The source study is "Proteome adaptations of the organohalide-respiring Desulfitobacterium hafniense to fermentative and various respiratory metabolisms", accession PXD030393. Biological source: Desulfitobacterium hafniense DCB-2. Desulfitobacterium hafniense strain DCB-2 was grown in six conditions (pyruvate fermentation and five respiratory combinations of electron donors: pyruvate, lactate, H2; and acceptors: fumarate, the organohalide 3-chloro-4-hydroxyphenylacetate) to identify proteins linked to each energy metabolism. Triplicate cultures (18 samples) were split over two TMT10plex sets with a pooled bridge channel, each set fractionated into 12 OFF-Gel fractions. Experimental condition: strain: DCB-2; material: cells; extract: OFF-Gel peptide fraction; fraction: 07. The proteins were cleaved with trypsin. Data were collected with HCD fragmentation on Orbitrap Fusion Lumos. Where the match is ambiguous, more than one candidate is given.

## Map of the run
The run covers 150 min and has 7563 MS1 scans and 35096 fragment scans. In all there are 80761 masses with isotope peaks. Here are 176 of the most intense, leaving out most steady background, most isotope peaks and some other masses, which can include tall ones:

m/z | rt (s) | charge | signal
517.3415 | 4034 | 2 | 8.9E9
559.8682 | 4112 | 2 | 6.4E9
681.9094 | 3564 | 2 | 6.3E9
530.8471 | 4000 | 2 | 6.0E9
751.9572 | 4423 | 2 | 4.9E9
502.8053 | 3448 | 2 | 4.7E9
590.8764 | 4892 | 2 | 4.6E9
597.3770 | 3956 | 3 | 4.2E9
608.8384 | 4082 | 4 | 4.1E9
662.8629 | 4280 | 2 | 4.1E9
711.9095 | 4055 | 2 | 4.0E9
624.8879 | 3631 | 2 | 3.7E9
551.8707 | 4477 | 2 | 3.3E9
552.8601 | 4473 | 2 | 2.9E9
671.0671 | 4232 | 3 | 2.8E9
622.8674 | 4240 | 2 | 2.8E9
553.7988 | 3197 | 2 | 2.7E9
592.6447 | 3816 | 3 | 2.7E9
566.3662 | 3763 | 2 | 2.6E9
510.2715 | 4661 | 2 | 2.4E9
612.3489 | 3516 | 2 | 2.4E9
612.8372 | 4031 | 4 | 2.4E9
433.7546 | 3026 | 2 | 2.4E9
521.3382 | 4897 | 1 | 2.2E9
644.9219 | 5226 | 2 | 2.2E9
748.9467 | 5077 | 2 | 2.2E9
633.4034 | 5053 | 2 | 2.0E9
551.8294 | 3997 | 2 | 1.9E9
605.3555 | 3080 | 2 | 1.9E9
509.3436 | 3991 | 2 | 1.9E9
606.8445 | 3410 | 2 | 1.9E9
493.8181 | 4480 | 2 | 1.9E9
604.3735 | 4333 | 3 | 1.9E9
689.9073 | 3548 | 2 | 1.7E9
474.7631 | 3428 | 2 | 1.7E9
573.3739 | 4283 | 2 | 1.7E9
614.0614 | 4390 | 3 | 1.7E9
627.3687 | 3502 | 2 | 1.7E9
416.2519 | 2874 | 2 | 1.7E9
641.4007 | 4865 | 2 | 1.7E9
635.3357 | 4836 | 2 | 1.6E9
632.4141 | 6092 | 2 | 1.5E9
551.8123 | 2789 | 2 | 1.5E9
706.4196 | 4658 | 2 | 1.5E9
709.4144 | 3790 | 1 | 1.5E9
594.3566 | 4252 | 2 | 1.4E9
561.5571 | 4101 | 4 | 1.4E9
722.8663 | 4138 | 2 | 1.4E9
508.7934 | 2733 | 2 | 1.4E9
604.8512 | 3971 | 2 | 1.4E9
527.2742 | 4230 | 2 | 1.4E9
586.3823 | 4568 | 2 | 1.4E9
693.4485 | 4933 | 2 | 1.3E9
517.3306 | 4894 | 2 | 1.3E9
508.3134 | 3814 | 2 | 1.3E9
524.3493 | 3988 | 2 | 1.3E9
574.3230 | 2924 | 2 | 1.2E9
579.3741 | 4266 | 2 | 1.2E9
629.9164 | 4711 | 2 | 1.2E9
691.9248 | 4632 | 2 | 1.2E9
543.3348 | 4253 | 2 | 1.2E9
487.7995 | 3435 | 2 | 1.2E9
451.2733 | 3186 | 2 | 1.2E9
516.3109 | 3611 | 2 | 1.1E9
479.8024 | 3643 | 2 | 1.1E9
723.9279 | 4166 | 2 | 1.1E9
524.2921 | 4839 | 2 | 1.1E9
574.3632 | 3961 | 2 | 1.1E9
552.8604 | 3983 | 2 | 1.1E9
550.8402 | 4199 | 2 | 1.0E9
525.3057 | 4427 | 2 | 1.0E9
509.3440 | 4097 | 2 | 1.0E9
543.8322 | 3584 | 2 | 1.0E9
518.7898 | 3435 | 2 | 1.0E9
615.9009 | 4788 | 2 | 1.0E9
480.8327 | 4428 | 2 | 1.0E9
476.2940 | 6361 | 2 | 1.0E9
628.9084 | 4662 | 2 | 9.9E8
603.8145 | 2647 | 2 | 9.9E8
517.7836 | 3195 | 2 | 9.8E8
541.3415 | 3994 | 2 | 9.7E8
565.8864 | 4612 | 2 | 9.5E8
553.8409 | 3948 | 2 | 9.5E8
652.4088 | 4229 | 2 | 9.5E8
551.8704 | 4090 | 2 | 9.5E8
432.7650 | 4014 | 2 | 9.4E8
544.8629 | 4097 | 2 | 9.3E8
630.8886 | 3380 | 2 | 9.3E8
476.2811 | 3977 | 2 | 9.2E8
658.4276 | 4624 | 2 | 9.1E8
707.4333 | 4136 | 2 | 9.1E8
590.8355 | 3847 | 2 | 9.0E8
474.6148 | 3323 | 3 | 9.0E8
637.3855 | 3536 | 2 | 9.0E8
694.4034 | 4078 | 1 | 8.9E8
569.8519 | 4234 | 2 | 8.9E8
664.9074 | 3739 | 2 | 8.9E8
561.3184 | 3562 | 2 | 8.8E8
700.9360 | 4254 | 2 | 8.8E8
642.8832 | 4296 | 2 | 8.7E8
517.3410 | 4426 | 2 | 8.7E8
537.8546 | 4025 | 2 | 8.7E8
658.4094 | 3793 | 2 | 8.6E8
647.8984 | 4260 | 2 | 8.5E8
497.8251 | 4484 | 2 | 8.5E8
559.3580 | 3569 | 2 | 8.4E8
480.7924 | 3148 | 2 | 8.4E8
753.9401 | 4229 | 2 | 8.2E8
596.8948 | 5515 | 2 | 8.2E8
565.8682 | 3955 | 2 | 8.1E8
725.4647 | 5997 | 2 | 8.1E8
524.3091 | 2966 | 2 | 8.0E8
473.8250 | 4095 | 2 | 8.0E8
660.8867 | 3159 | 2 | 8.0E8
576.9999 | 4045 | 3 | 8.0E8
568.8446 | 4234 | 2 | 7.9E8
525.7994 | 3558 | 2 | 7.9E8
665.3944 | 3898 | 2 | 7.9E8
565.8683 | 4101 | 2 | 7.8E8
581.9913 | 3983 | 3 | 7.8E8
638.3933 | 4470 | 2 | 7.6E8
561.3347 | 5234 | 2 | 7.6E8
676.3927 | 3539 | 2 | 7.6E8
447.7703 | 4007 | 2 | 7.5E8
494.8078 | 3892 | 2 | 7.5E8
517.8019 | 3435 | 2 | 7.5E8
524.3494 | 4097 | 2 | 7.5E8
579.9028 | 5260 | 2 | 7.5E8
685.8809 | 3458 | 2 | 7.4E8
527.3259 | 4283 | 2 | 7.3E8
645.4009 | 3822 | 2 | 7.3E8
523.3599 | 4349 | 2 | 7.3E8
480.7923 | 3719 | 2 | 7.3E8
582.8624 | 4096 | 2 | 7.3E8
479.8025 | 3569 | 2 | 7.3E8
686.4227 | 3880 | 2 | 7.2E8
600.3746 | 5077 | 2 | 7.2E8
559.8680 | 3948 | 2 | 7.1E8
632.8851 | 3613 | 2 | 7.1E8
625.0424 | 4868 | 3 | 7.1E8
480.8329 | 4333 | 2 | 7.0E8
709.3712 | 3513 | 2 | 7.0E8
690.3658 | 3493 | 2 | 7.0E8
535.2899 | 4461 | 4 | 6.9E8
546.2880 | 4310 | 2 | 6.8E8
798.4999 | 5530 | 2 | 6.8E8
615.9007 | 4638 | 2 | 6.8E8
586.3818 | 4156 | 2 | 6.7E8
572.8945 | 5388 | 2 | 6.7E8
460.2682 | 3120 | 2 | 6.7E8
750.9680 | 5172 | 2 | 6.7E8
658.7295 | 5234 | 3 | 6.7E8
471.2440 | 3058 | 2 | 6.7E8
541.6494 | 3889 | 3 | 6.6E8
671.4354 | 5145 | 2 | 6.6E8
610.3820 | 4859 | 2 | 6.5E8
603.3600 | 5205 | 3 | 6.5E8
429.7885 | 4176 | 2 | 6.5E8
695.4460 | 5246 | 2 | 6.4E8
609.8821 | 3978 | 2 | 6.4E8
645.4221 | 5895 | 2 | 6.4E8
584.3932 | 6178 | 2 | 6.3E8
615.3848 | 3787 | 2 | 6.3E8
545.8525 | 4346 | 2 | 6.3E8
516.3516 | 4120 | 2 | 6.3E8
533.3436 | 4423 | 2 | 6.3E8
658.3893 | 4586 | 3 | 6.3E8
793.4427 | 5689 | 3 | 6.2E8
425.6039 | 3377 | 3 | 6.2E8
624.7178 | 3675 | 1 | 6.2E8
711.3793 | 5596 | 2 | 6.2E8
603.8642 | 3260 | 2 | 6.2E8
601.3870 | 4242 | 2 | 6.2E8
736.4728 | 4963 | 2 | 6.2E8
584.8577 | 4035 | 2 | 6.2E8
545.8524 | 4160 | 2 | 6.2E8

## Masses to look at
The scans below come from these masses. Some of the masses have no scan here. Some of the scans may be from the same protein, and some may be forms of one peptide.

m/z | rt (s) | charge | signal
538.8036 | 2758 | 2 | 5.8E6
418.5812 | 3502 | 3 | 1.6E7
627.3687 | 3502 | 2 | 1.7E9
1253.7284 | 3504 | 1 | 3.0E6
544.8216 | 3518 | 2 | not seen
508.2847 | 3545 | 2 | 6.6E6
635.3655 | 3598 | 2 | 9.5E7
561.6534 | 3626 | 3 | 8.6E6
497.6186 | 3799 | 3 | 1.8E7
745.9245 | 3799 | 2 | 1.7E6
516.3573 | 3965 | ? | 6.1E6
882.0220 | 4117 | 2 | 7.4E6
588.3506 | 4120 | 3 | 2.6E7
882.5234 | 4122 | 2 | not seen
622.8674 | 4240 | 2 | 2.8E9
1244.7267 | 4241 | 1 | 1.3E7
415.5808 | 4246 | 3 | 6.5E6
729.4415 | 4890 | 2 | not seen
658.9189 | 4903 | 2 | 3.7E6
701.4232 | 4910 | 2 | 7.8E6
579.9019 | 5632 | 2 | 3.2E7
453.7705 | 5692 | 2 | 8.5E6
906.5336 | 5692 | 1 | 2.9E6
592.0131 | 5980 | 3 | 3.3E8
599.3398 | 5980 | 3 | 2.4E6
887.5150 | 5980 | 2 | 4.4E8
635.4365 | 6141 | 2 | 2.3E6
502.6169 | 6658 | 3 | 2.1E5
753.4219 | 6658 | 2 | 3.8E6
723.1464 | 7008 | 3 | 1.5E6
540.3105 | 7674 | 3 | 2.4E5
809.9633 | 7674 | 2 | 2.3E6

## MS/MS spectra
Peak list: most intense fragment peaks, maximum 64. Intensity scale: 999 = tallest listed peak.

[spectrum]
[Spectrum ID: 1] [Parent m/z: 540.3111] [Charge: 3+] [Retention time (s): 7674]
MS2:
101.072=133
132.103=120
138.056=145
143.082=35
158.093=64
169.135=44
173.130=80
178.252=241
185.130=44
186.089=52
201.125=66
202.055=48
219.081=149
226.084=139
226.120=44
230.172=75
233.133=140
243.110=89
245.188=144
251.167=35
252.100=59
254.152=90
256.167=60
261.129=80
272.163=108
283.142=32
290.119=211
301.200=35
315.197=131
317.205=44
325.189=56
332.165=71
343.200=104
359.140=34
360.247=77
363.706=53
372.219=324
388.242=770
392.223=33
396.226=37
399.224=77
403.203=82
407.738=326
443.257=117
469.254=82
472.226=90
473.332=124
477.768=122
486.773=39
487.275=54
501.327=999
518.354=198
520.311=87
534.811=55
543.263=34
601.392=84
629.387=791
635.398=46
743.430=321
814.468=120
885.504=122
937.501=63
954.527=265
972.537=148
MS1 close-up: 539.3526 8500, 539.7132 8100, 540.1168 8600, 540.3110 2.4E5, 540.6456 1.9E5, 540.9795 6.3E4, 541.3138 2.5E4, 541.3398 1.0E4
Hits:
1. [+229.1629]-SALQNAASIAAM[+15.9949]LL [99%]
Peak assignments: 101.072 (immonium Q), 132.103 (y1), 143.082 (int(AA)), 158.093 (int(NA-CO)), 173.130 (int(SI-CO)), 185.130 (int(AL)), 186.089 (int(NA)), 201.125 (int(SI)), 219.081 (int(AM[+15.9949])), 230.172 (tag ion), 233.133 (int(M[+15.9949]L-CO)), 243.110 (int(QN)), 245.188 (y2), 254.152 (int(ASI-H2O)), 256.167 (int(IAA)), 261.129 (int(M[+15.9949]L)), 272.163 (int(ASI)), 290.119 (int(AAM[+15.9949])), 317.205 (b1), 332.165 (int(AM[+15.9949]L)), 343.200 (int(AASI)), 360.247 (a2), 388.242 (b2), 392.223 (y3), 403.203 (int(IAAM[+15.9949])), 473.332 (a3), 501.327 (b3), 601.392 (a4), 629.387 (b4), 743.430 (b5), 814.468 (b6), 885.504 (b7), 954.527 (b8-H2O), 972.537 (b8)

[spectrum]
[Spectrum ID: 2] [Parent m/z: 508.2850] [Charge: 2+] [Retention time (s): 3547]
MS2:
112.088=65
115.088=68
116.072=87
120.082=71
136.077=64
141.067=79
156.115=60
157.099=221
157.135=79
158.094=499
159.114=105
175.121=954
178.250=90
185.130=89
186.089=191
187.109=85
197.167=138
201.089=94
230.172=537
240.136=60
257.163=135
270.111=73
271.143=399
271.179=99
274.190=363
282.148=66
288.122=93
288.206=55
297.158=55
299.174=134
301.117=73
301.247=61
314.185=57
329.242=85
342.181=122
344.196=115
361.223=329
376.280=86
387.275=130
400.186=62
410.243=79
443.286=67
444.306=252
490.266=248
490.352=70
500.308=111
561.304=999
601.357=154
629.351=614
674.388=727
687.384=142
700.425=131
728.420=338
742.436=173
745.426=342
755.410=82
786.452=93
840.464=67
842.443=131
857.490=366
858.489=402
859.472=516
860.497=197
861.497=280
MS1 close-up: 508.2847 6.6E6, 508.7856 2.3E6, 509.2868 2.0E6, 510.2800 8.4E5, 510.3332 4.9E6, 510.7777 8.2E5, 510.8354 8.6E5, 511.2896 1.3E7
Hits:
1. GVNALAESVR [99%]
Peak assignments: 112.088 (immonium R-NH3), 157.099 (b2), 157.135 (int(AL-CO)), 158.094 (y1-NH3), 159.114 (int(SV-CO)), 175.121 (y1), 185.130 (int(AL)), 186.089 (int(NA)), 187.109 (int(SV)), 201.089 (int(AE)), 257.163 (y2-NH3), 270.111 (int(AES-H2O)), 271.143 (b3), 274.190 (y2), 288.122 (int(AES)), 299.174 (int(NAL)), 314.185 (a4), 342.181 (b4), 344.196 (y3-NH3), 361.223 (y3), 490.266 (y4), 561.304 (y5), 674.388 (y6), 745.426 (y7), 842.443 (y8-NH3), 859.472 (y8)

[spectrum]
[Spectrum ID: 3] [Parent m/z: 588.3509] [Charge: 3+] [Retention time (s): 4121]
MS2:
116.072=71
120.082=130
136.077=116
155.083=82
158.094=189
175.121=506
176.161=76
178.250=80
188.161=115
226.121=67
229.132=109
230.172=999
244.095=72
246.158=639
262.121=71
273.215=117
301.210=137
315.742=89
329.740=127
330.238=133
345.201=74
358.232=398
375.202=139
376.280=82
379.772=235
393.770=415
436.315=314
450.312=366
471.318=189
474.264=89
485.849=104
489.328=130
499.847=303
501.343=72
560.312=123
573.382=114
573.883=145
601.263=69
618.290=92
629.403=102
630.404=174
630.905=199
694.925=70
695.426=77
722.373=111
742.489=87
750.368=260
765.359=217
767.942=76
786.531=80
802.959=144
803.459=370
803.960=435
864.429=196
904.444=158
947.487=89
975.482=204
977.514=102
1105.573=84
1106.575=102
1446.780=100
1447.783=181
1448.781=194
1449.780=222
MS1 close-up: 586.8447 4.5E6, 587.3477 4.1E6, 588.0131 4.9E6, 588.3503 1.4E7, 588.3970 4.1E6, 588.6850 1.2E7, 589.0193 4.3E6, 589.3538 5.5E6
Hits:
1. [+229.1629]-AK[+229.1629]QIVFNEEAR [99%]
Peak assignments: 120.082 (immonium F), 158.094 (y1-NH3), 175.121 (y1), 229.132 (y2-NH3), 230.172 (tag ion), 246.158 (y2), 273.215 (a1), 301.210 (b1), 329.740 (b2++), 375.202 (y3), 393.770 (b3++), 450.312 (b4++), 499.847 (b5++), 573.382 (b6++), 573.883 (b6++ isotope), 601.263 (y5-NH3), 618.290 (y5), 630.404 (b7++), 630.905 (b7++ isotope), 694.925 (b8++), 695.426 (b8++ isotope), 765.359 (y6), 786.531 (b3), 864.429 (y7), 977.514 (y8), 1105.573 (y9), 1106.575 (y9 isotope)

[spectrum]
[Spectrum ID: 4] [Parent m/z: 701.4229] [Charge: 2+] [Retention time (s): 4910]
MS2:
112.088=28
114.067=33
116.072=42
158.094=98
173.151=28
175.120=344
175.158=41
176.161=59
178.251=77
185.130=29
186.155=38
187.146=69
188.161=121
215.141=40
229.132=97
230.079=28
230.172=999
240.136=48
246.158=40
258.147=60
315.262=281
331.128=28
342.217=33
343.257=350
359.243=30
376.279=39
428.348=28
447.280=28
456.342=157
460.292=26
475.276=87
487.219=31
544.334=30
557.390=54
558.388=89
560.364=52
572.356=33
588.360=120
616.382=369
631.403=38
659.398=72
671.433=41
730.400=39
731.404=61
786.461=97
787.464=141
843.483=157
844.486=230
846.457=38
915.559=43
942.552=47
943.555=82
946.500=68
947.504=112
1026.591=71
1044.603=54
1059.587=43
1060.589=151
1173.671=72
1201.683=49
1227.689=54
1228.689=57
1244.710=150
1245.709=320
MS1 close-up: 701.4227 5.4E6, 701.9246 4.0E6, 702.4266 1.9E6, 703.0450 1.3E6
Hits:
1. [+229.1629]-LITNDGVTIAR [99%]
Peak assignments: 112.088 (immonium R-NH3), 158.094 (y1-NH3), 175.120 (y1), 229.132 (y2-NH3), 230.172 (tag ion), 240.136 (int(GVT-H2O)), 246.158 (y2), 258.147 (int(GVT)), 315.262 (a1), 331.128 (int(TND)), 342.217 (y3-NH3), 343.257 (b1), 359.243 (y3), 428.348 (a2), 456.342 (b2), 460.292 (y4), 557.390 (b3), 616.382 (y6), 671.433 (b4), 731.404 (y7), 786.461 (b5), 843.483 (b6), 942.552 (b7), 946.500 (y9), 1059.587 (y10)

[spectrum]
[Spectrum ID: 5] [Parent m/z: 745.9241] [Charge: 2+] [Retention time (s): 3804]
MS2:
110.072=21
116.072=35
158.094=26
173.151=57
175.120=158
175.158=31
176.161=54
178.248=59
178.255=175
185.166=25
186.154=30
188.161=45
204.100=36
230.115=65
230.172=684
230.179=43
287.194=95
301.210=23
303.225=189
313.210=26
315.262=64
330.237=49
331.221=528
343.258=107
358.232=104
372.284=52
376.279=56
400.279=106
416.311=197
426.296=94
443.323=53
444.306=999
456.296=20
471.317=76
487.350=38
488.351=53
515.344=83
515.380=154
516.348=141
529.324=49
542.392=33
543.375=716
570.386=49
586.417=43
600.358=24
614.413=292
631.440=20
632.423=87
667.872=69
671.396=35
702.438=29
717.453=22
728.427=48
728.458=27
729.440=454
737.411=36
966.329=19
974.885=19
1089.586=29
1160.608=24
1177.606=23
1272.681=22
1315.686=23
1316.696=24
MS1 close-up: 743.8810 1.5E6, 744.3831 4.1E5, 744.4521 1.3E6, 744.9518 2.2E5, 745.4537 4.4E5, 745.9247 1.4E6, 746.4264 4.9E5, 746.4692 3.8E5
Hits:
1. [+229.1629]-QIVFNEEARR [99%]
Peak assignments: 158.094 (y1-NH3), 175.120 (y1), 230.172 (tag ion), 313.210 (y2-H2O), 330.237 (a1), 331.221 (y2), 358.232 (b1), 443.323 (a2), 471.317 (b2), 542.392 (a3), 570.386 (b3), 717.453 (b4), 737.411 (precursor-NH3++), 1089.586 (b7)

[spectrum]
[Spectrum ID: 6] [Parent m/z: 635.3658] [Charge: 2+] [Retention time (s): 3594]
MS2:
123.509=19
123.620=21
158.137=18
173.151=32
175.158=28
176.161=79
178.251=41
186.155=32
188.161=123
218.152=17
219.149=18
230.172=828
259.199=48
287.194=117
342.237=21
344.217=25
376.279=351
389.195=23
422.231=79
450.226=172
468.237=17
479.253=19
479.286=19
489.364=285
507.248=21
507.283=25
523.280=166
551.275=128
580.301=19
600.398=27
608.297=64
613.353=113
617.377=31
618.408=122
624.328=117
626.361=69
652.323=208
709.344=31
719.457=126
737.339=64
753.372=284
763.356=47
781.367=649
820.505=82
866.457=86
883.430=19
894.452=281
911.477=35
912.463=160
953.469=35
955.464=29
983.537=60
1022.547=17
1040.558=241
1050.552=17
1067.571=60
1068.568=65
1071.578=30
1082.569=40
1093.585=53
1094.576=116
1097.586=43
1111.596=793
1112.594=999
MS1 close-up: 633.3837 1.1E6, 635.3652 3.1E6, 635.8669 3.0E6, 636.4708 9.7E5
Hits:
1. [+229.1629]-GM[+31.9898]TTELK[+229.1629] [90%]
Peak assignments: 230.172 (tag ion), 259.199 (a1), 287.194 (b1), 376.279 (y1), 422.231 (a2), 450.226 (b2), 489.364 (y2), 523.280 (a3), 551.275 (b3), 600.398 (y3-H2O), 618.408 (y3), 624.328 (a4), 626.361 (precursor-H2O++), 652.323 (b4), 719.457 (y4), 753.372 (a5), 763.356 (b5-H2O), 781.367 (b5), 820.505 (y5), 866.457 (a6), 894.452 (b6), 983.537 (y6)

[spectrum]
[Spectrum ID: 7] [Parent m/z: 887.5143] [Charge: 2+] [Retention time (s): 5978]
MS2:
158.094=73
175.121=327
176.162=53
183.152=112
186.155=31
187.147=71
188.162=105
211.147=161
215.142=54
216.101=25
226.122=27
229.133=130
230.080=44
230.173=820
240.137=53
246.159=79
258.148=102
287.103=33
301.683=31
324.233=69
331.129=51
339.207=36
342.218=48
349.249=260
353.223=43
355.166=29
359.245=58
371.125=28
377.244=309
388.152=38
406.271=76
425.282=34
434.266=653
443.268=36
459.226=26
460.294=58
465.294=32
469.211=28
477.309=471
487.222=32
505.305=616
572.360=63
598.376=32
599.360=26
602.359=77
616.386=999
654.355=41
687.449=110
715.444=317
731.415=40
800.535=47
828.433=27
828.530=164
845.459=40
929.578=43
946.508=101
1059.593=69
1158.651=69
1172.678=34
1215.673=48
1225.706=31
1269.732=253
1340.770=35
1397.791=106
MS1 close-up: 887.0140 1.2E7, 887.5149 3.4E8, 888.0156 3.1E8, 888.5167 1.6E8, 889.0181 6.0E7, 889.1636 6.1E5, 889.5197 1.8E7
Against scan 4, the neutral mass is about 372.18 Da heavier. Recurring here: that scan's y1, y2, y3, y4, y6, y7, y9 and y10. Shifted by that mass: that scan's b1 to 715.444 (b5 here), b2 to 828.530 (b6 here), b3 to 929.578 (b7 here), b5 to 1158.651 (b9 here), b6 to 1215.673 (b10 here).
Hits:
1. [+229.1629]-FGAPLITNDGVTIAR [99%]
Peak assignments: 158.094 (y1-NH3), 175.121 (y1), 183.152 (int(PL-CO)), 187.147 (int(IT-CO)), 211.147 (int(PL)), 215.142 (int(IT)), 216.101 (int(TN)), 226.122 (int(GAP)), 229.133 (y2-NH3), 230.080 (int(ND)), 230.173 (tag ion), 240.137 (int(GVT-H2O)), 246.159 (y2), 258.148 (int(GVT)), 287.103 (int(NDG)), 324.233 (int(PLI)), 331.129 (int(TND)), 339.207 (int(GAPL)), 342.218 (y3-NH3), 349.249 (a1), 359.245 (y3), 377.244 (b1), 388.152 (int(TNDG)), 406.271 (a2), 425.282 (int(PLIT)), 434.266 (b2), 443.268 (y4-NH3), 460.294 (y4), 477.309 (a3), 505.305 (b3), 598.376 (y6-H2O), 599.360 (y6-NH3), 602.359 (b4), 616.386 (y6), 654.355 (int(PLITND)), 687.449 (a5), 715.444 (b5), 731.415 (y7), 800.535 (a6), 828.433 (y8-NH3), 828.530 (b6), 845.459 (y8), 929.578 (b7), 946.508 (y9), 1059.593 (y10), 1158.651 (b9), 1172.678 (y11), 1215.673 (b10), 1269.732 (y12), 1340.770 (y13), 1397.791 (y14)

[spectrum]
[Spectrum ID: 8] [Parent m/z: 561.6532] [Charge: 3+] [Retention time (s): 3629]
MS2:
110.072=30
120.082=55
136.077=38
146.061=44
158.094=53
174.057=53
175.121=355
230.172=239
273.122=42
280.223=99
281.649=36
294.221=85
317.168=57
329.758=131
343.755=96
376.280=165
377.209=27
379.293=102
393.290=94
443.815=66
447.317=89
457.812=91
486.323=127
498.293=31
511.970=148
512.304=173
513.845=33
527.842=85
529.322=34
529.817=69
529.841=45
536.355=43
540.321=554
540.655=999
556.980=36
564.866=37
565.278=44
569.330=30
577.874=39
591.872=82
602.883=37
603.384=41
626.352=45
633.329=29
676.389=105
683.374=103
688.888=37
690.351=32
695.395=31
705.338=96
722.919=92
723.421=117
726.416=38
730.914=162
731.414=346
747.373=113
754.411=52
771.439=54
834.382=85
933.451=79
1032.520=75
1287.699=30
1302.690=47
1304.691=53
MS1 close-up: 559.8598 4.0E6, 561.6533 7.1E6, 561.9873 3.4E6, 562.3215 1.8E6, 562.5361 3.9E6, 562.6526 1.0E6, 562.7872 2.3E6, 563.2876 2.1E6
Hits:
1. [+229.1629]-K[+229.1629]VVEGM[+15.9949]QFDR [99%]
Peak assignments: 120.082 (immonium F), 158.094 (y1-NH3), 175.121 (y1), 230.172 (tag ion), 273.122 (y2-NH3), 294.221 (b1++), 343.755 (b2++), 393.290 (b3++), 457.812 (b4++), 486.323 (b5++), 540.321 (precursor-CH4SO+++), 540.655 (precursor-CH4SO+++ isotope), 565.278 (y4), 688.888 (b8-NH3++), 705.338 (y6-CH4SO), 834.382 (y7-CH4SO), 933.451 (y8-CH4SO), 1032.520 (y9-CH4SO)

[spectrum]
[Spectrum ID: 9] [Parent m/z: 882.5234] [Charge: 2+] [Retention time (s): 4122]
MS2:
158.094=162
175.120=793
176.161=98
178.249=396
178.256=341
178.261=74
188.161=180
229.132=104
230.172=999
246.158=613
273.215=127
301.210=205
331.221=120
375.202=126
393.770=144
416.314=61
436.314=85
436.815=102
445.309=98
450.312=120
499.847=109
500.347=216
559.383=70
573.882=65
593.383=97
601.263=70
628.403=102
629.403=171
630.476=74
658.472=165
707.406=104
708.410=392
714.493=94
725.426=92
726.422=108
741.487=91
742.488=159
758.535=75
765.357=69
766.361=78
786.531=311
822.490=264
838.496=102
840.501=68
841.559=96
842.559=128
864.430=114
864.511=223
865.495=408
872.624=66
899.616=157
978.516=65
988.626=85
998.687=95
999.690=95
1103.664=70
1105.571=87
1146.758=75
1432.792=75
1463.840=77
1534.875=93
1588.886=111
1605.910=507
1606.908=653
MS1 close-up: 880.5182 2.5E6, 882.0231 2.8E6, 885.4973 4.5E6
Hits:
1. [+229.1629]-AK[+229.1629]QIVFNEEAR isolated at M+1 [99%]
Peak assignments: 158.094 (y1-NH3), 175.120 (y1), 229.132 (y2-NH3), 230.172 (tag ion), 246.158 (y2), 273.215 (a1), 301.210 (b1), 375.202 (y3), 499.847 (b5++), 500.347 (b5++ isotope), 601.263 (y5-NH3), 630.476 (a2), 658.472 (b2), 758.535 (a3), 765.357 (y6), 766.361 (y6 isotope), 786.531 (b3), 864.430 (y7), 899.616 (b4), 998.687 (b5), 999.690 (b5 isotope), 1105.571 (y9)

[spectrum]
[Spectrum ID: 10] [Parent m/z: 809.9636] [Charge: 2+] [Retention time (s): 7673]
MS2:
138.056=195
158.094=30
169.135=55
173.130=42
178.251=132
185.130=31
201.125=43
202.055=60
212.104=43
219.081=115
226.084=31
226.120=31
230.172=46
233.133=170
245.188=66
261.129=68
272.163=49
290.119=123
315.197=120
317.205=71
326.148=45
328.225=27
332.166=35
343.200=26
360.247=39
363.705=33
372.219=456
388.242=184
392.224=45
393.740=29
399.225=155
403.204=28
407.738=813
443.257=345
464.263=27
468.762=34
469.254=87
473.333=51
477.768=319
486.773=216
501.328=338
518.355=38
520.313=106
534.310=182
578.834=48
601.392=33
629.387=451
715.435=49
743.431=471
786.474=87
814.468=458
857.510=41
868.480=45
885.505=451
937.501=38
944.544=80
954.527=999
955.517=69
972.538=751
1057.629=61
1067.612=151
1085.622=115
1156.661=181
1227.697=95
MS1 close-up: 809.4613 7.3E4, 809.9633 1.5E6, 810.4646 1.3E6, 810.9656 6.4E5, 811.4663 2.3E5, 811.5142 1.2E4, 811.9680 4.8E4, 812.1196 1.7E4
The same neutral mass as scan 1, at another charge and at about the same time. The peaks in common include that scan's b3, b4, b5, b6, b7, b8, y2 and y3.
Hits:
1. [+229.1629]-SALQNAASIAAM[+15.9949]LL [99%]
Peak assignments: 173.130 (int(SI-CO)), 185.130 (int(AL)), 201.125 (int(SI)), 219.081 (int(AM[+15.9949])), 230.172 (tag ion), 233.133 (int(M[+15.9949]L-CO)), 245.188 (y2), 261.129 (int(M[+15.9949]L)), 272.163 (int(ASI)), 290.119 (int(AAM[+15.9949])), 317.205 (b1), 328.225 (y3-CH4SO), 332.166 (int(AM[+15.9949]L)), 343.200 (int(AASI)), 360.247 (a2), 388.242 (b2), 392.224 (y3), 403.204 (int(IAAM[+15.9949])), 473.333 (a3), 501.328 (b3), 601.392 (a4), 629.387 (b4), 715.435 (a5), 743.431 (b5), 786.474 (a6), 814.468 (b6), 857.510 (a7), 868.480 (b7-NH3), 885.505 (b7), 944.544 (a8), 954.527 (b8-H2O), 955.517 (b8-NH3), 972.538 (b8), 1057.629 (a9), 1067.612 (b9-H2O), 1085.622 (b9), 1156.661 (b10), 1227.697 (b11)

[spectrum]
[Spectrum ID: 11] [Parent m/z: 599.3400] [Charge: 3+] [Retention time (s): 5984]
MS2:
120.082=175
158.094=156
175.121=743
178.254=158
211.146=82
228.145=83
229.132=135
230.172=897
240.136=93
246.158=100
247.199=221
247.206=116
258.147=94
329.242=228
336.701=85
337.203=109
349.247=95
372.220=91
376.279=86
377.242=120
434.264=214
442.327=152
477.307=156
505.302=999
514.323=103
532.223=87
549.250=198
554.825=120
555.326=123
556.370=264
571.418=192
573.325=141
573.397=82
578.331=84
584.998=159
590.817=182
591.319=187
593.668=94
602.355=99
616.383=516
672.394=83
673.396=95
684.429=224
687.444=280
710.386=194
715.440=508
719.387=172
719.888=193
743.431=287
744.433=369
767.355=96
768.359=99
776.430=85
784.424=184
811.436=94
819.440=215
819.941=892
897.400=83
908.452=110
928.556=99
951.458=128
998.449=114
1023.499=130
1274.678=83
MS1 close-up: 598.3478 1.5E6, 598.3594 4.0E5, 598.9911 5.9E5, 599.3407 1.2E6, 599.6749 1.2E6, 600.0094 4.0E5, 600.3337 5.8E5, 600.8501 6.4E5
Compared with scan 7, the neutral mass is about 21.98 Da heavier. Recurring here: that scan's b1, b2, b3, b4, b5, y1, y2 and y6.
Hits:
1. [+229.1629]-FGAPLITNDGVTIAR, carrying a sodium ion in place of a proton (+21.982 Da) at an undetermined site [90%]
Peak assignments: 120.082 (immonium F), 158.094 (y1-NH3), 175.121 (y1), 229.132 (y2-NH3), 230.172 (tag ion), 240.136 (int(GVT-H2O)), 246.158 (y2), 258.147 (int(GVT)), 349.247 (a1), 377.242 (b1), 434.264 (b2), 477.307 (a3), 505.302 (b3), 593.668 (precursor-NH3+++), 602.355 (b4), 616.383 (y6), 687.444 (a5), 710.386 (y14++), 715.440 (b5), 951.458 (y9-NH3), 1274.678 (y12-NH3)

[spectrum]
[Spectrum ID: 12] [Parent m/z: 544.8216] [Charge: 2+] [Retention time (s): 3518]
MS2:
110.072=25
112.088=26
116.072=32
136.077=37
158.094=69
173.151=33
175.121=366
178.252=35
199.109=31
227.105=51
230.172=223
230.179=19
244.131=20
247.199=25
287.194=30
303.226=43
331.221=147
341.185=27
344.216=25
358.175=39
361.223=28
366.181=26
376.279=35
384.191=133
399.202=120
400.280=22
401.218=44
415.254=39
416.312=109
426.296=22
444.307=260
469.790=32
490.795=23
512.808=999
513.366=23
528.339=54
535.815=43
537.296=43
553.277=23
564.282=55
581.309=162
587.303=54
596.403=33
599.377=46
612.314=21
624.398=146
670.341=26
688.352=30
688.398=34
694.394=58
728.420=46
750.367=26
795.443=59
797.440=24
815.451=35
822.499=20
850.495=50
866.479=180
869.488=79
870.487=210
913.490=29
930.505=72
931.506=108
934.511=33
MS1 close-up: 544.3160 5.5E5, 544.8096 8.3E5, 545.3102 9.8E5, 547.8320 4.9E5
Relative to scan 2, the neutral mass is about 73.07 Da heavier. Shared peaks include scan 2's y1 and y3. Moved by the same mass: that scan's b3 to 344.216 (b1 here), b4 to 415.254 (b2 here).
Hits:
1. [+229.1629]-NALAESVR [99%]
Peak assignments: 112.088 (immonium R-NH3), 158.094 (y1-NH3), 175.121 (y1), 230.172 (tag ion), 344.216 (b1), 361.223 (y3), 415.254 (b2), 528.339 (b3), 535.815 (precursor-H2O++), 599.377 (b4), 728.420 (b5), 797.440 (b6-H2O), 815.451 (b6)

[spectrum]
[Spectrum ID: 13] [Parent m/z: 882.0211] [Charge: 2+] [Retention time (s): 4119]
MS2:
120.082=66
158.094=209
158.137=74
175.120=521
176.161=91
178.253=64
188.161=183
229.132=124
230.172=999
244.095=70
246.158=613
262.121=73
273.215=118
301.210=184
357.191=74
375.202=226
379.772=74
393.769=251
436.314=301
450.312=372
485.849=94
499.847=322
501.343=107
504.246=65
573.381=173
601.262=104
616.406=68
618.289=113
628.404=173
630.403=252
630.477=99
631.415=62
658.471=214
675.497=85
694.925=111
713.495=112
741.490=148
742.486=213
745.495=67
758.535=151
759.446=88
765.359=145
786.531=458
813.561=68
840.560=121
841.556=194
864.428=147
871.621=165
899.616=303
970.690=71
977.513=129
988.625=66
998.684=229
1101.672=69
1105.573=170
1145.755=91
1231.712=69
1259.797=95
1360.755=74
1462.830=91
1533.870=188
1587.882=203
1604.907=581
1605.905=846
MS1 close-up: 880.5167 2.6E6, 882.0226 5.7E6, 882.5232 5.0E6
The same neutral mass as scan 3, in a different charge state and at about the same time. Recurring here: that scan's y1, y2, y3, y5, y6, y7, y8 and y9.
Hits:
1. [+229.1629]-AK[+229.1629]QIVFNEEAR [99%]
Peak assignments: 120.082 (immonium F), 158.094 (y1-NH3), 175.120 (y1), 229.132 (y2-NH3), 230.172 (tag ion), 244.095 (int(NE)), 246.158 (y2), 262.121 (int(FN)), 273.215 (a1), 301.210 (b1), 357.191 (y3-H2O), 375.202 (y3), 499.847 (b5++), 504.246 (y4), 573.381 (b6++), 601.262 (y5-NH3), 618.289 (y5), 630.403 (b7++), 630.477 (a2), 658.471 (b2), 694.925 (b8++), 758.535 (a3), 759.446 (b9++), 765.359 (y6), 786.531 (b3), 864.428 (y7), 871.621 (a4), 899.616 (b4), 970.690 (a5), 977.513 (y8), 998.684 (b5), 1105.573 (y9), 1145.755 (b6), 1259.797 (b7), 1462.830 (y10)

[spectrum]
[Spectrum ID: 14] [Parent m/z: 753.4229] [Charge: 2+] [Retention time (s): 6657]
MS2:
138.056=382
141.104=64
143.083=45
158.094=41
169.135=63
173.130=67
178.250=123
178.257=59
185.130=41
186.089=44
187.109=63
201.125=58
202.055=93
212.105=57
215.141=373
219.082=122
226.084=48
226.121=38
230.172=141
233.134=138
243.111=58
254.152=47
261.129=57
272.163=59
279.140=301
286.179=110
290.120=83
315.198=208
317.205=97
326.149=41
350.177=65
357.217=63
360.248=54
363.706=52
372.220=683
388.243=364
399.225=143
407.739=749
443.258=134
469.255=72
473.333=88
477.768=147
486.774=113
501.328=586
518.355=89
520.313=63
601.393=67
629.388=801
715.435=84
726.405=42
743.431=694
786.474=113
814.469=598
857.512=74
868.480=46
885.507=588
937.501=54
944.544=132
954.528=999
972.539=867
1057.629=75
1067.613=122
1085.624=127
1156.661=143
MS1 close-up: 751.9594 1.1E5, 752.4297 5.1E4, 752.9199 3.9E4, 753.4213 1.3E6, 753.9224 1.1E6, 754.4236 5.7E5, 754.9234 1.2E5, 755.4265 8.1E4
Compared with scan 1, the neutral mass is about 113.08 Da lighter. Shared peaks include scan 1's b1, b2, b3, b4, b5, b6, b7 and b8. Shifted by that mass: that scan's y3 to 279.140 (y2 here).
Hits:
1. [+229.1629]-SALQNAASIAAM[+15.9949]L [99%]
Peak assignments: 143.083 (int(AA)), 158.094 (int(NA-CO)), 173.130 (int(SI-CO)), 185.130 (int(AL)), 186.089 (int(NA)), 201.125 (int(SI)), 215.141 (y2-CH4SO), 219.082 (int(AM[+15.9949])), 230.172 (tag ion), 243.111 (int(QN)), 254.152 (int(ASI-H2O)), 261.129 (y2-H2O), 272.163 (int(ASI)), 279.140 (y2), 286.179 (y3-CH4SO), 290.120 (int(AAM[+15.9949])), 317.205 (b1), 350.177 (y3), 357.217 (y4-CH4SO), 360.248 (a2), 388.243 (b2), 473.333 (a3), 501.328 (b3), 601.393 (a4), 629.388 (b4), 715.435 (a5), 726.405 (b5-NH3), 743.431 (b5), 786.474 (a6), 814.469 (b6), 857.512 (a7), 868.480 (b7-NH3), 885.507 (b7), 944.544 (a8), 954.528 (b8-H2O), 972.539 (b8), 1057.629 (a9), 1067.613 (b9-H2O), 1085.624 (b9), 1156.661 (b10)

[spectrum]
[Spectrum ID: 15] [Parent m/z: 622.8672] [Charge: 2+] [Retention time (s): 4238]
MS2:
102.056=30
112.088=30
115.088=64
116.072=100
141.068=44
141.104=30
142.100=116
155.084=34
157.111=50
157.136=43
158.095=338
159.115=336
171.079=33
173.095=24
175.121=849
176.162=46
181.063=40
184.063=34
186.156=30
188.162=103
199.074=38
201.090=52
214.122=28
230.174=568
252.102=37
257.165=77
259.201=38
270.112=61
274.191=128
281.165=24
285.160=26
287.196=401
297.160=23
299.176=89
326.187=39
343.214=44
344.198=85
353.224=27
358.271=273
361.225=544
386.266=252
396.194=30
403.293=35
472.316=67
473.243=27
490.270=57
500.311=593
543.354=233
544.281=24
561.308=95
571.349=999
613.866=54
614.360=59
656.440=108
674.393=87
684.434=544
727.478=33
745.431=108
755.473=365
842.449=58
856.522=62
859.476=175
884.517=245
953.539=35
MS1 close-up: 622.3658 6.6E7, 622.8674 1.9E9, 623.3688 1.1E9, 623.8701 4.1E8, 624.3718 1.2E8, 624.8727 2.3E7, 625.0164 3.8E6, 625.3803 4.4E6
Relative to scan 2, this peptide measures about 229.16 Da heavier. The peaks in common include scan 2's y1, y2, y3, y4, y5, y6, y7 and y8. Moved by the same mass: that scan's b2 to 386.266, b3 to 500.311, b4 to 571.349.
Hits:
1. [+229.1629]-GVNALAESVR [99%]
Peak assignments: 102.056 (immonium E), 112.088 (immonium R-NH3), 157.111 (y1-H2O), 158.095 (y1-NH3), 173.095 (int(AE-CO)), 175.121 (y1), 201.090 (int(AE)), 214.122 (int(VN)), 230.174 (tag ion), 257.165 (y2-NH3), 259.201 (a1), 274.191 (y2), 285.160 (int(VNA)), 287.196 (b1), 299.176 (int(NAL)), 343.214 (y3-H2O), 344.198 (y3-NH3), 358.271 (a2), 361.225 (y3), 386.266 (b2), 472.316 (a3), 473.243 (y4-NH3), 490.270 (y4), 500.311 (b3), 543.354 (a4), 544.281 (y5-NH3), 561.308 (y5), 571.349 (b4), 613.866 (precursor-H2O++), 614.360 (precursor-NH3++), 656.440 (a5), 674.393 (y6), 684.434 (b5), 727.478 (a6), 745.431 (y7), 755.473 (b6), 842.449 (y8-NH3), 856.522 (a7), 859.476 (y8), 884.517 (b7), 953.539 (b8-H2O)

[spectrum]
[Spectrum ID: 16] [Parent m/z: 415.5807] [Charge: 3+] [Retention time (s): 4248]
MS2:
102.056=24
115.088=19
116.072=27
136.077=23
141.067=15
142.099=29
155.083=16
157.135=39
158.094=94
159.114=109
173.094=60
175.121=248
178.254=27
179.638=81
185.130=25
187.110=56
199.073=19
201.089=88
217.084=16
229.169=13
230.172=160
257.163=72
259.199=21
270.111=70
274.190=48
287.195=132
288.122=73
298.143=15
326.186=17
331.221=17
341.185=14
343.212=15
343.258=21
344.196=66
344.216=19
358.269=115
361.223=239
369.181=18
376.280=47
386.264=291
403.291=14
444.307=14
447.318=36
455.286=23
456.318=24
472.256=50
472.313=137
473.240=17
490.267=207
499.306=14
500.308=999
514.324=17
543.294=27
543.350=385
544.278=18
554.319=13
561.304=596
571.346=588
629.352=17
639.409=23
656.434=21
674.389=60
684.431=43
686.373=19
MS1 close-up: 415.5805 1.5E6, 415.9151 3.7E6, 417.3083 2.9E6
The same neutral mass as scan 15, at another charge and at about the same time. Shared peaks include scan 15's b4, b5, y1, y2, y3, y4, y5 and y6.
Hits:
1. [+229.1629]-GVNALAESVR [99%]
Peak assignments: 102.056 (immonium E), 157.135 (int(AL-CO)), 158.094 (y1-NH3), 159.114 (int(SV-CO)), 173.094 (int(AE-CO)), 175.121 (y1), 185.130 (int(AL)), 187.110 (int(SV)), 199.073 (int(ES-H2O)), 201.089 (int(AE)), 217.084 (int(ES)), 230.172 (tag ion), 257.163 (y2-NH3), 259.199 (a1), 270.111 (int(AES-H2O)), 274.190 (y2), 287.195 (b1), 288.122 (int(AES)), 343.212 (y3-H2O), 344.196 (y3-NH3), 358.269 (a2), 361.223 (y3), 386.264 (b2), 472.256 (y4-H2O), 472.313 (a3), 473.240 (y4-NH3), 490.267 (y4), 500.308 (b3), 543.294 (y5-H2O), 543.350 (a4), 544.278 (y5-NH3), 554.319 (b4-NH3), 561.304 (y5), 571.346 (b4), 656.434 (a5), 674.389 (y6), 684.431 (b5)

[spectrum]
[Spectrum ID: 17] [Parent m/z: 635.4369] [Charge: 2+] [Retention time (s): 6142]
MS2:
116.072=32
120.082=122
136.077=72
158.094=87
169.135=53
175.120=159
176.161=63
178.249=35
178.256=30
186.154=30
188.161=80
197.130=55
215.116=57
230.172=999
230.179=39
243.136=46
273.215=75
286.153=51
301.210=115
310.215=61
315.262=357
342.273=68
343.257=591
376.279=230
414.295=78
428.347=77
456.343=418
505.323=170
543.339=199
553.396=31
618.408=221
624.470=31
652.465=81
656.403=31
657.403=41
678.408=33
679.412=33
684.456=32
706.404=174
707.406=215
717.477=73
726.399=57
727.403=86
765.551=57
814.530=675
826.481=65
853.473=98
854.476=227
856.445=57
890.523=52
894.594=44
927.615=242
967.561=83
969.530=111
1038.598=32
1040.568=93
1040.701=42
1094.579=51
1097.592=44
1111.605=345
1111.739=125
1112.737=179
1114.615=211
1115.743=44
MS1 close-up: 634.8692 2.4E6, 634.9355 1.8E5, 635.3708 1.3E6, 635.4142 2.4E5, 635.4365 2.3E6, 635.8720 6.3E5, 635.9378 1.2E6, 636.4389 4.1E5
Hits:
1. [+229.1629]-ILPVLEK[+229.1629] [99%]
Peak assignments: 230.172 (tag ion), 310.215 (int(LPV)), 315.262 (a1), 343.257 (b1), 376.279 (y1), 428.347 (a2), 456.343 (b2), 505.323 (y2), 553.396 (b3), 618.408 (y3), 624.470 (a4), 652.465 (b4), 717.477 (y4), 765.551 (b5), 814.530 (y5), 894.594 (b6), 927.615 (y6)

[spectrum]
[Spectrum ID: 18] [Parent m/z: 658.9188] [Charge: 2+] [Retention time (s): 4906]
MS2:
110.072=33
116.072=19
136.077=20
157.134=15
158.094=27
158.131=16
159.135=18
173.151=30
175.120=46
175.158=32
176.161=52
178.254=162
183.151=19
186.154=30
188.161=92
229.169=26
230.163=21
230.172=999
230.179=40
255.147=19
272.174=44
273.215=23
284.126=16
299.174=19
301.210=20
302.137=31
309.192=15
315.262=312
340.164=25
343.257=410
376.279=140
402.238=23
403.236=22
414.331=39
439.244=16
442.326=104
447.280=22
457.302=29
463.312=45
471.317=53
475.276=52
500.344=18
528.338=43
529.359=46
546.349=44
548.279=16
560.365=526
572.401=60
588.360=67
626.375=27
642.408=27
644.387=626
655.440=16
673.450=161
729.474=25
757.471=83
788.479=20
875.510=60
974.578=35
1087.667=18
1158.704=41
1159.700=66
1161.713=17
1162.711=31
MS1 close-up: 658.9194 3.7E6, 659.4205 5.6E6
Hits:
1. [+229.1629]-LVSDIPSK[+229.1629] [99%]
Peak assignments: 230.172 (tag ion), 284.126 (int(VSD-H2O)), 302.137 (int(VSD)), 315.262 (a1), 343.257 (b1), 376.279 (y1), 414.331 (a2), 442.326 (b2), 463.312 (y2), 529.359 (b3), 560.365 (y3), 626.375 (b4-H2O), 644.387 (b4), 655.440 (y4-H2O), 673.450 (y4), 729.474 (a5), 757.471 (b5), 788.479 (y5), 875.510 (y6), 974.578 (y7)

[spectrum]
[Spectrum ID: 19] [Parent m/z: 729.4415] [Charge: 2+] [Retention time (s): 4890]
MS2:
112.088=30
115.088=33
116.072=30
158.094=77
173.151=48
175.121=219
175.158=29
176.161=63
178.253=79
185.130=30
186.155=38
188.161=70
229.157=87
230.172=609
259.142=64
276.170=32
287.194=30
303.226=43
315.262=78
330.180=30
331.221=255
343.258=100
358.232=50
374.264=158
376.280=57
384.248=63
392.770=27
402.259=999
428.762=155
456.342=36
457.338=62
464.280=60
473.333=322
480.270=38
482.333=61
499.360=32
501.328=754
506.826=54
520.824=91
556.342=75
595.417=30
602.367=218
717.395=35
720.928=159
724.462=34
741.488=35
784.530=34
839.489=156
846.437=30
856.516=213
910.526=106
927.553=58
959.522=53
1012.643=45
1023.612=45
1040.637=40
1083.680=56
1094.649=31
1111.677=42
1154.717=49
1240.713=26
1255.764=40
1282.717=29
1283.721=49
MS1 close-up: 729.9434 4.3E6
Hits:
1. [+229.1629]-LRIEDALAATR [99%]
Peak assignments: 112.088 (immonium R-NH3), 158.094 (y1-NH3), 175.121 (y1), 230.172 (tag ion), 259.142 (y2-NH3), 276.170 (y2), 315.262 (a1), 330.180 (y3-NH3), 343.258 (b1), 428.762 (b5++), 464.280 (b6++), 480.270 (y9++), 482.333 (b2-NH3), 499.360 (b2), 520.824 (b7++), 556.342 (b8++), 595.417 (b3-NH3), 602.367 (y6), 717.395 (y7), 720.928 (precursor-NH3++), 724.462 (b4-NH3), 741.488 (b4), 839.489 (b5-NH3), 846.437 (y8), 856.516 (b5), 910.526 (b6-NH3), 927.553 (b6), 959.522 (y9), 1012.643 (a7), 1023.612 (b7-NH3), 1040.637 (b7), 1083.680 (a8), 1094.649 (b8-NH3), 1111.677 (b8)

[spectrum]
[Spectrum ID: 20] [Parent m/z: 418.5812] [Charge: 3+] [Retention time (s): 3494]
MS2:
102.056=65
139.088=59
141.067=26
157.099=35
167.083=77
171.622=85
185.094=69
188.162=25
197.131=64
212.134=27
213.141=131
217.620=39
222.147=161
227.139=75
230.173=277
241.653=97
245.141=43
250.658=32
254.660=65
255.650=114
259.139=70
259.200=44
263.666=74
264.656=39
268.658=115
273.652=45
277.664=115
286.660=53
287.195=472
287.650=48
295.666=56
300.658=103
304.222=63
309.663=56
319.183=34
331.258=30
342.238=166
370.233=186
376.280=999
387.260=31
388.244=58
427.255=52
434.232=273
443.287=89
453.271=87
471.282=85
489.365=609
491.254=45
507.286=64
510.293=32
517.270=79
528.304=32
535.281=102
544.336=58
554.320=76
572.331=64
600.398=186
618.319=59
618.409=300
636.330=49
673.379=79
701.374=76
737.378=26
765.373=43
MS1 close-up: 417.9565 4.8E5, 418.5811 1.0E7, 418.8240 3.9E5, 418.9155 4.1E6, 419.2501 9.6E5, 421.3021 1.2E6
Relative to scan 6, the neutral mass is about 16.00 Da lighter. The peaks in common include scan 6's b1, y1, y2 and y3. Moved by the same mass: that scan's b2 to 434.232, b3 to 535.281, b4 to 636.330, b5 to 765.373.
Hits:
1. [+229.1629]-GM[+15.9949]TTELK[+229.1629] [99%]
Peak assignments: 102.056 (immonium E), 230.173 (tag ion), 259.200 (a1), 287.195 (b1), 370.233 (b2-CH4SO), 376.280 (y1), 434.232 (b2), 471.282 (b3-CH4SO), 489.365 (y2), 507.286 (a3), 517.270 (b3-H2O), 535.281 (b3), 572.331 (b4-CH4SO), 600.398 (y3-H2O), 618.319 (b4-H2O), 618.409 (y3), 636.330 (b4), 701.374 (b5-CH4SO), 737.378 (a5), 765.373 (b5)

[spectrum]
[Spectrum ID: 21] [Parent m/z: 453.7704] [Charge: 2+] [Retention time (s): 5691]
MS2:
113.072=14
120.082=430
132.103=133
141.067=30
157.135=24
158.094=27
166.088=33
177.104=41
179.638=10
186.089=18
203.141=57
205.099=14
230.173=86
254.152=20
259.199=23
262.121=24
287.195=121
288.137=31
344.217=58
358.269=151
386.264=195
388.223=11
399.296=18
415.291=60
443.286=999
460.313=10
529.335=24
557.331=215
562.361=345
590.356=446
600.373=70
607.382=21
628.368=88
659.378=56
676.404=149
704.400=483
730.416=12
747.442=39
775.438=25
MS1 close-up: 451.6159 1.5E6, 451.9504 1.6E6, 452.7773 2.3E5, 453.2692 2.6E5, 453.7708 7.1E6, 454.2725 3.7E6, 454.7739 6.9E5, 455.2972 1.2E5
Hits:
1. [+229.1629]-GVGFNAL [99%]
Peak assignments: 120.082 (immonium F), 132.103 (y1), 158.094 (int(NA-CO)), 177.104 (int(GF-CO)), 186.089 (int(NA)), 203.141 (y2), 205.099 (int(GF)), 230.173 (tag ion), 259.199 (a1), 262.121 (int(FN)), 287.195 (b1), 358.269 (a2), 386.264 (b2), 415.291 (a3), 443.286 (b3), 562.361 (a4), 590.356 (b4), 676.404 (a5), 704.400 (b5), 747.442 (a6), 775.438 (b6)

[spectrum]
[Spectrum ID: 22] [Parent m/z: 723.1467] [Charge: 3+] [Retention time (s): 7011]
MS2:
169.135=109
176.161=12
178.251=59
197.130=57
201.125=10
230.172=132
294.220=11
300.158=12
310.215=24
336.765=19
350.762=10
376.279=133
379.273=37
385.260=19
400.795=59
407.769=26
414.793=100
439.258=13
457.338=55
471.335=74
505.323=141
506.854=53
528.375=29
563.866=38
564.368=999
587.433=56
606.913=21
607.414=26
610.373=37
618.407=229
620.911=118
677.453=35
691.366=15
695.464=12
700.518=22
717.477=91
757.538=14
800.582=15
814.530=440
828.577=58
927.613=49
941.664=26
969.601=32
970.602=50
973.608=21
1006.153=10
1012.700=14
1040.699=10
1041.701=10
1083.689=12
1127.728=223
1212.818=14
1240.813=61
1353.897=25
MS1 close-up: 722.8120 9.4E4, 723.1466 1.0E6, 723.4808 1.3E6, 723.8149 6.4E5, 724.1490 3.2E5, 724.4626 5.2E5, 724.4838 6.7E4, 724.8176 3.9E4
Compared with scan 17, this peptide measures about 897.56 Da heavier. Recurring here: scan 17's y1, y2, y3, y4, y5 and y6. Shifted by that mass: that scan's b1 to 1240.813 (b8 here), b2 to 1353.897 (b9 here).
Hits:
1. [+229.1629]-K[+229.1629]IGAIADILPVLEK[+229.1629] [99%]
Peak assignments: 169.135 (int(PV-CO)), 197.130 (int(PV)), 230.172 (tag ion), 294.220 (b1++), 300.158 (int(IAD)), 310.215 (int(LPV)), 350.762 (b2++), 376.279 (y1), 379.273 (b3++), 407.769 (y5++), 414.793 (b4++), 439.258 (int(DILP)), 471.335 (b5++), 505.323 (y2), 506.854 (b6++), 564.368 (b7++), 587.433 (b1), 618.407 (y3), 620.911 (b8++), 677.453 (b9++), 700.518 (b2), 717.477 (y4), 757.538 (b3), 800.582 (a4), 814.530 (y5), 828.577 (b4), 927.613 (y6), 941.664 (b5), 1012.700 (b6), 1040.699 (y7), 1041.701 (y7 isotope), 1127.728 (b7), 1212.818 (a8), 1240.813 (b8), 1353.897 (b9)

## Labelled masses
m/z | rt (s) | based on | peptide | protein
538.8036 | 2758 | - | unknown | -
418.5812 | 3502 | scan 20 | [+229.1629]-GM[+15.9949]TTELK[+229.1629] | groEL
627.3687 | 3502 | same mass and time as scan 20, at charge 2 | [+229.1629]-GM[+15.9949]TTELK[+229.1629] | groEL
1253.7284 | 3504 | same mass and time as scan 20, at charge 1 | [+229.1629]-GM[+15.9949]TTELK[+229.1629] | groEL
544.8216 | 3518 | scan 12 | [+229.1629]-NALAESVR | groEL
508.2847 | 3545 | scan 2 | GVNALAESVR | groEL
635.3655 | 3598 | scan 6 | [+229.1629]-GM[+31.9898]TTELK[+229.1629] | groEL
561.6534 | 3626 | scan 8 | [+229.1629]-K[+229.1629]VVEGM[+15.9949]QFDR | groEL
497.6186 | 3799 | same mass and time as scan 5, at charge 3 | [+229.1629]-QIVFNEEARR | groEL
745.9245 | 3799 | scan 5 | [+229.1629]-QIVFNEEARR | groEL
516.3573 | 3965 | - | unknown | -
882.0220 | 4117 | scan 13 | [+229.1629]-AK[+229.1629]QIVFNEEAR | groEL
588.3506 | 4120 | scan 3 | [+229.1629]-AK[+229.1629]QIVFNEEAR | groEL
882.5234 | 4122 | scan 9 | [+229.1629]-AK[+229.1629]QIVFNEEAR isolated at M+1 | groEL
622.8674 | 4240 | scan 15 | [+229.1629]-GVNALAESVR | groEL
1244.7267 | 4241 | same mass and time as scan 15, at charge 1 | [+229.1629]-GVNALAESVR | groEL
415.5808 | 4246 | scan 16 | [+229.1629]-GVNALAESVR | groEL
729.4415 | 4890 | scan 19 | [+229.1629]-LRIEDALAATR | groEL
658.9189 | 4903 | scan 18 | [+229.1629]-LVSDIPSK[+229.1629] | groEL
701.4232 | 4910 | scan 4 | [+229.1629]-LITNDGVTIAR | groEL
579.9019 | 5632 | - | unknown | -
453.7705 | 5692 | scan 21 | [+229.1629]-GVGFNAL | groEL
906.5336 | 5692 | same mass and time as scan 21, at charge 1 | [+229.1629]-GVGFNAL | groEL
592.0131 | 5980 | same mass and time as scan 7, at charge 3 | [+229.1629]-FGAPLITNDGVTIAR | groEL
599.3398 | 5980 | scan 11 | [+229.1629]-FGAPLITNDGVTIAR + a sodium ion in place of a proton (+21.982 Da) (site open) | groEL
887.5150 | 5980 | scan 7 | [+229.1629]-FGAPLITNDGVTIAR | groEL
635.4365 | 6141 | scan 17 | [+229.1629]-ILPVLEK[+229.1629] | groEL
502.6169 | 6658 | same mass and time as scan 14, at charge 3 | [+229.1629]-SALQNAASIAAM[+15.9949]L | groEL
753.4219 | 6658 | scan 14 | [+229.1629]-SALQNAASIAAM[+15.9949]L | groEL
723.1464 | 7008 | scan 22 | [+229.1629]-K[+229.1629]IGAIADILPVLEK[+229.1629] | groEL
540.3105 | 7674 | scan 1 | [+229.1629]-SALQNAASIAAM[+15.9949]LL | groEL
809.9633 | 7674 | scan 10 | [+229.1629]-SALQNAASIAAM[+15.9949]LL | groEL

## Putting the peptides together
- Scans 1, 2, 3, 4, 5, 6, 7, 8, 9, 10, 11, 12, 13, 14, 15, 16, 17, 18, 19, 20, 21 and 22: 15 peptides of Chaperonin GroEL (groEL, B8FNT7). These scans cover residues 2-13, 18-27, 43-57, 180-195, 224-237, 392-402, 472-478, 499-512 and 517-524 of its 544 residues.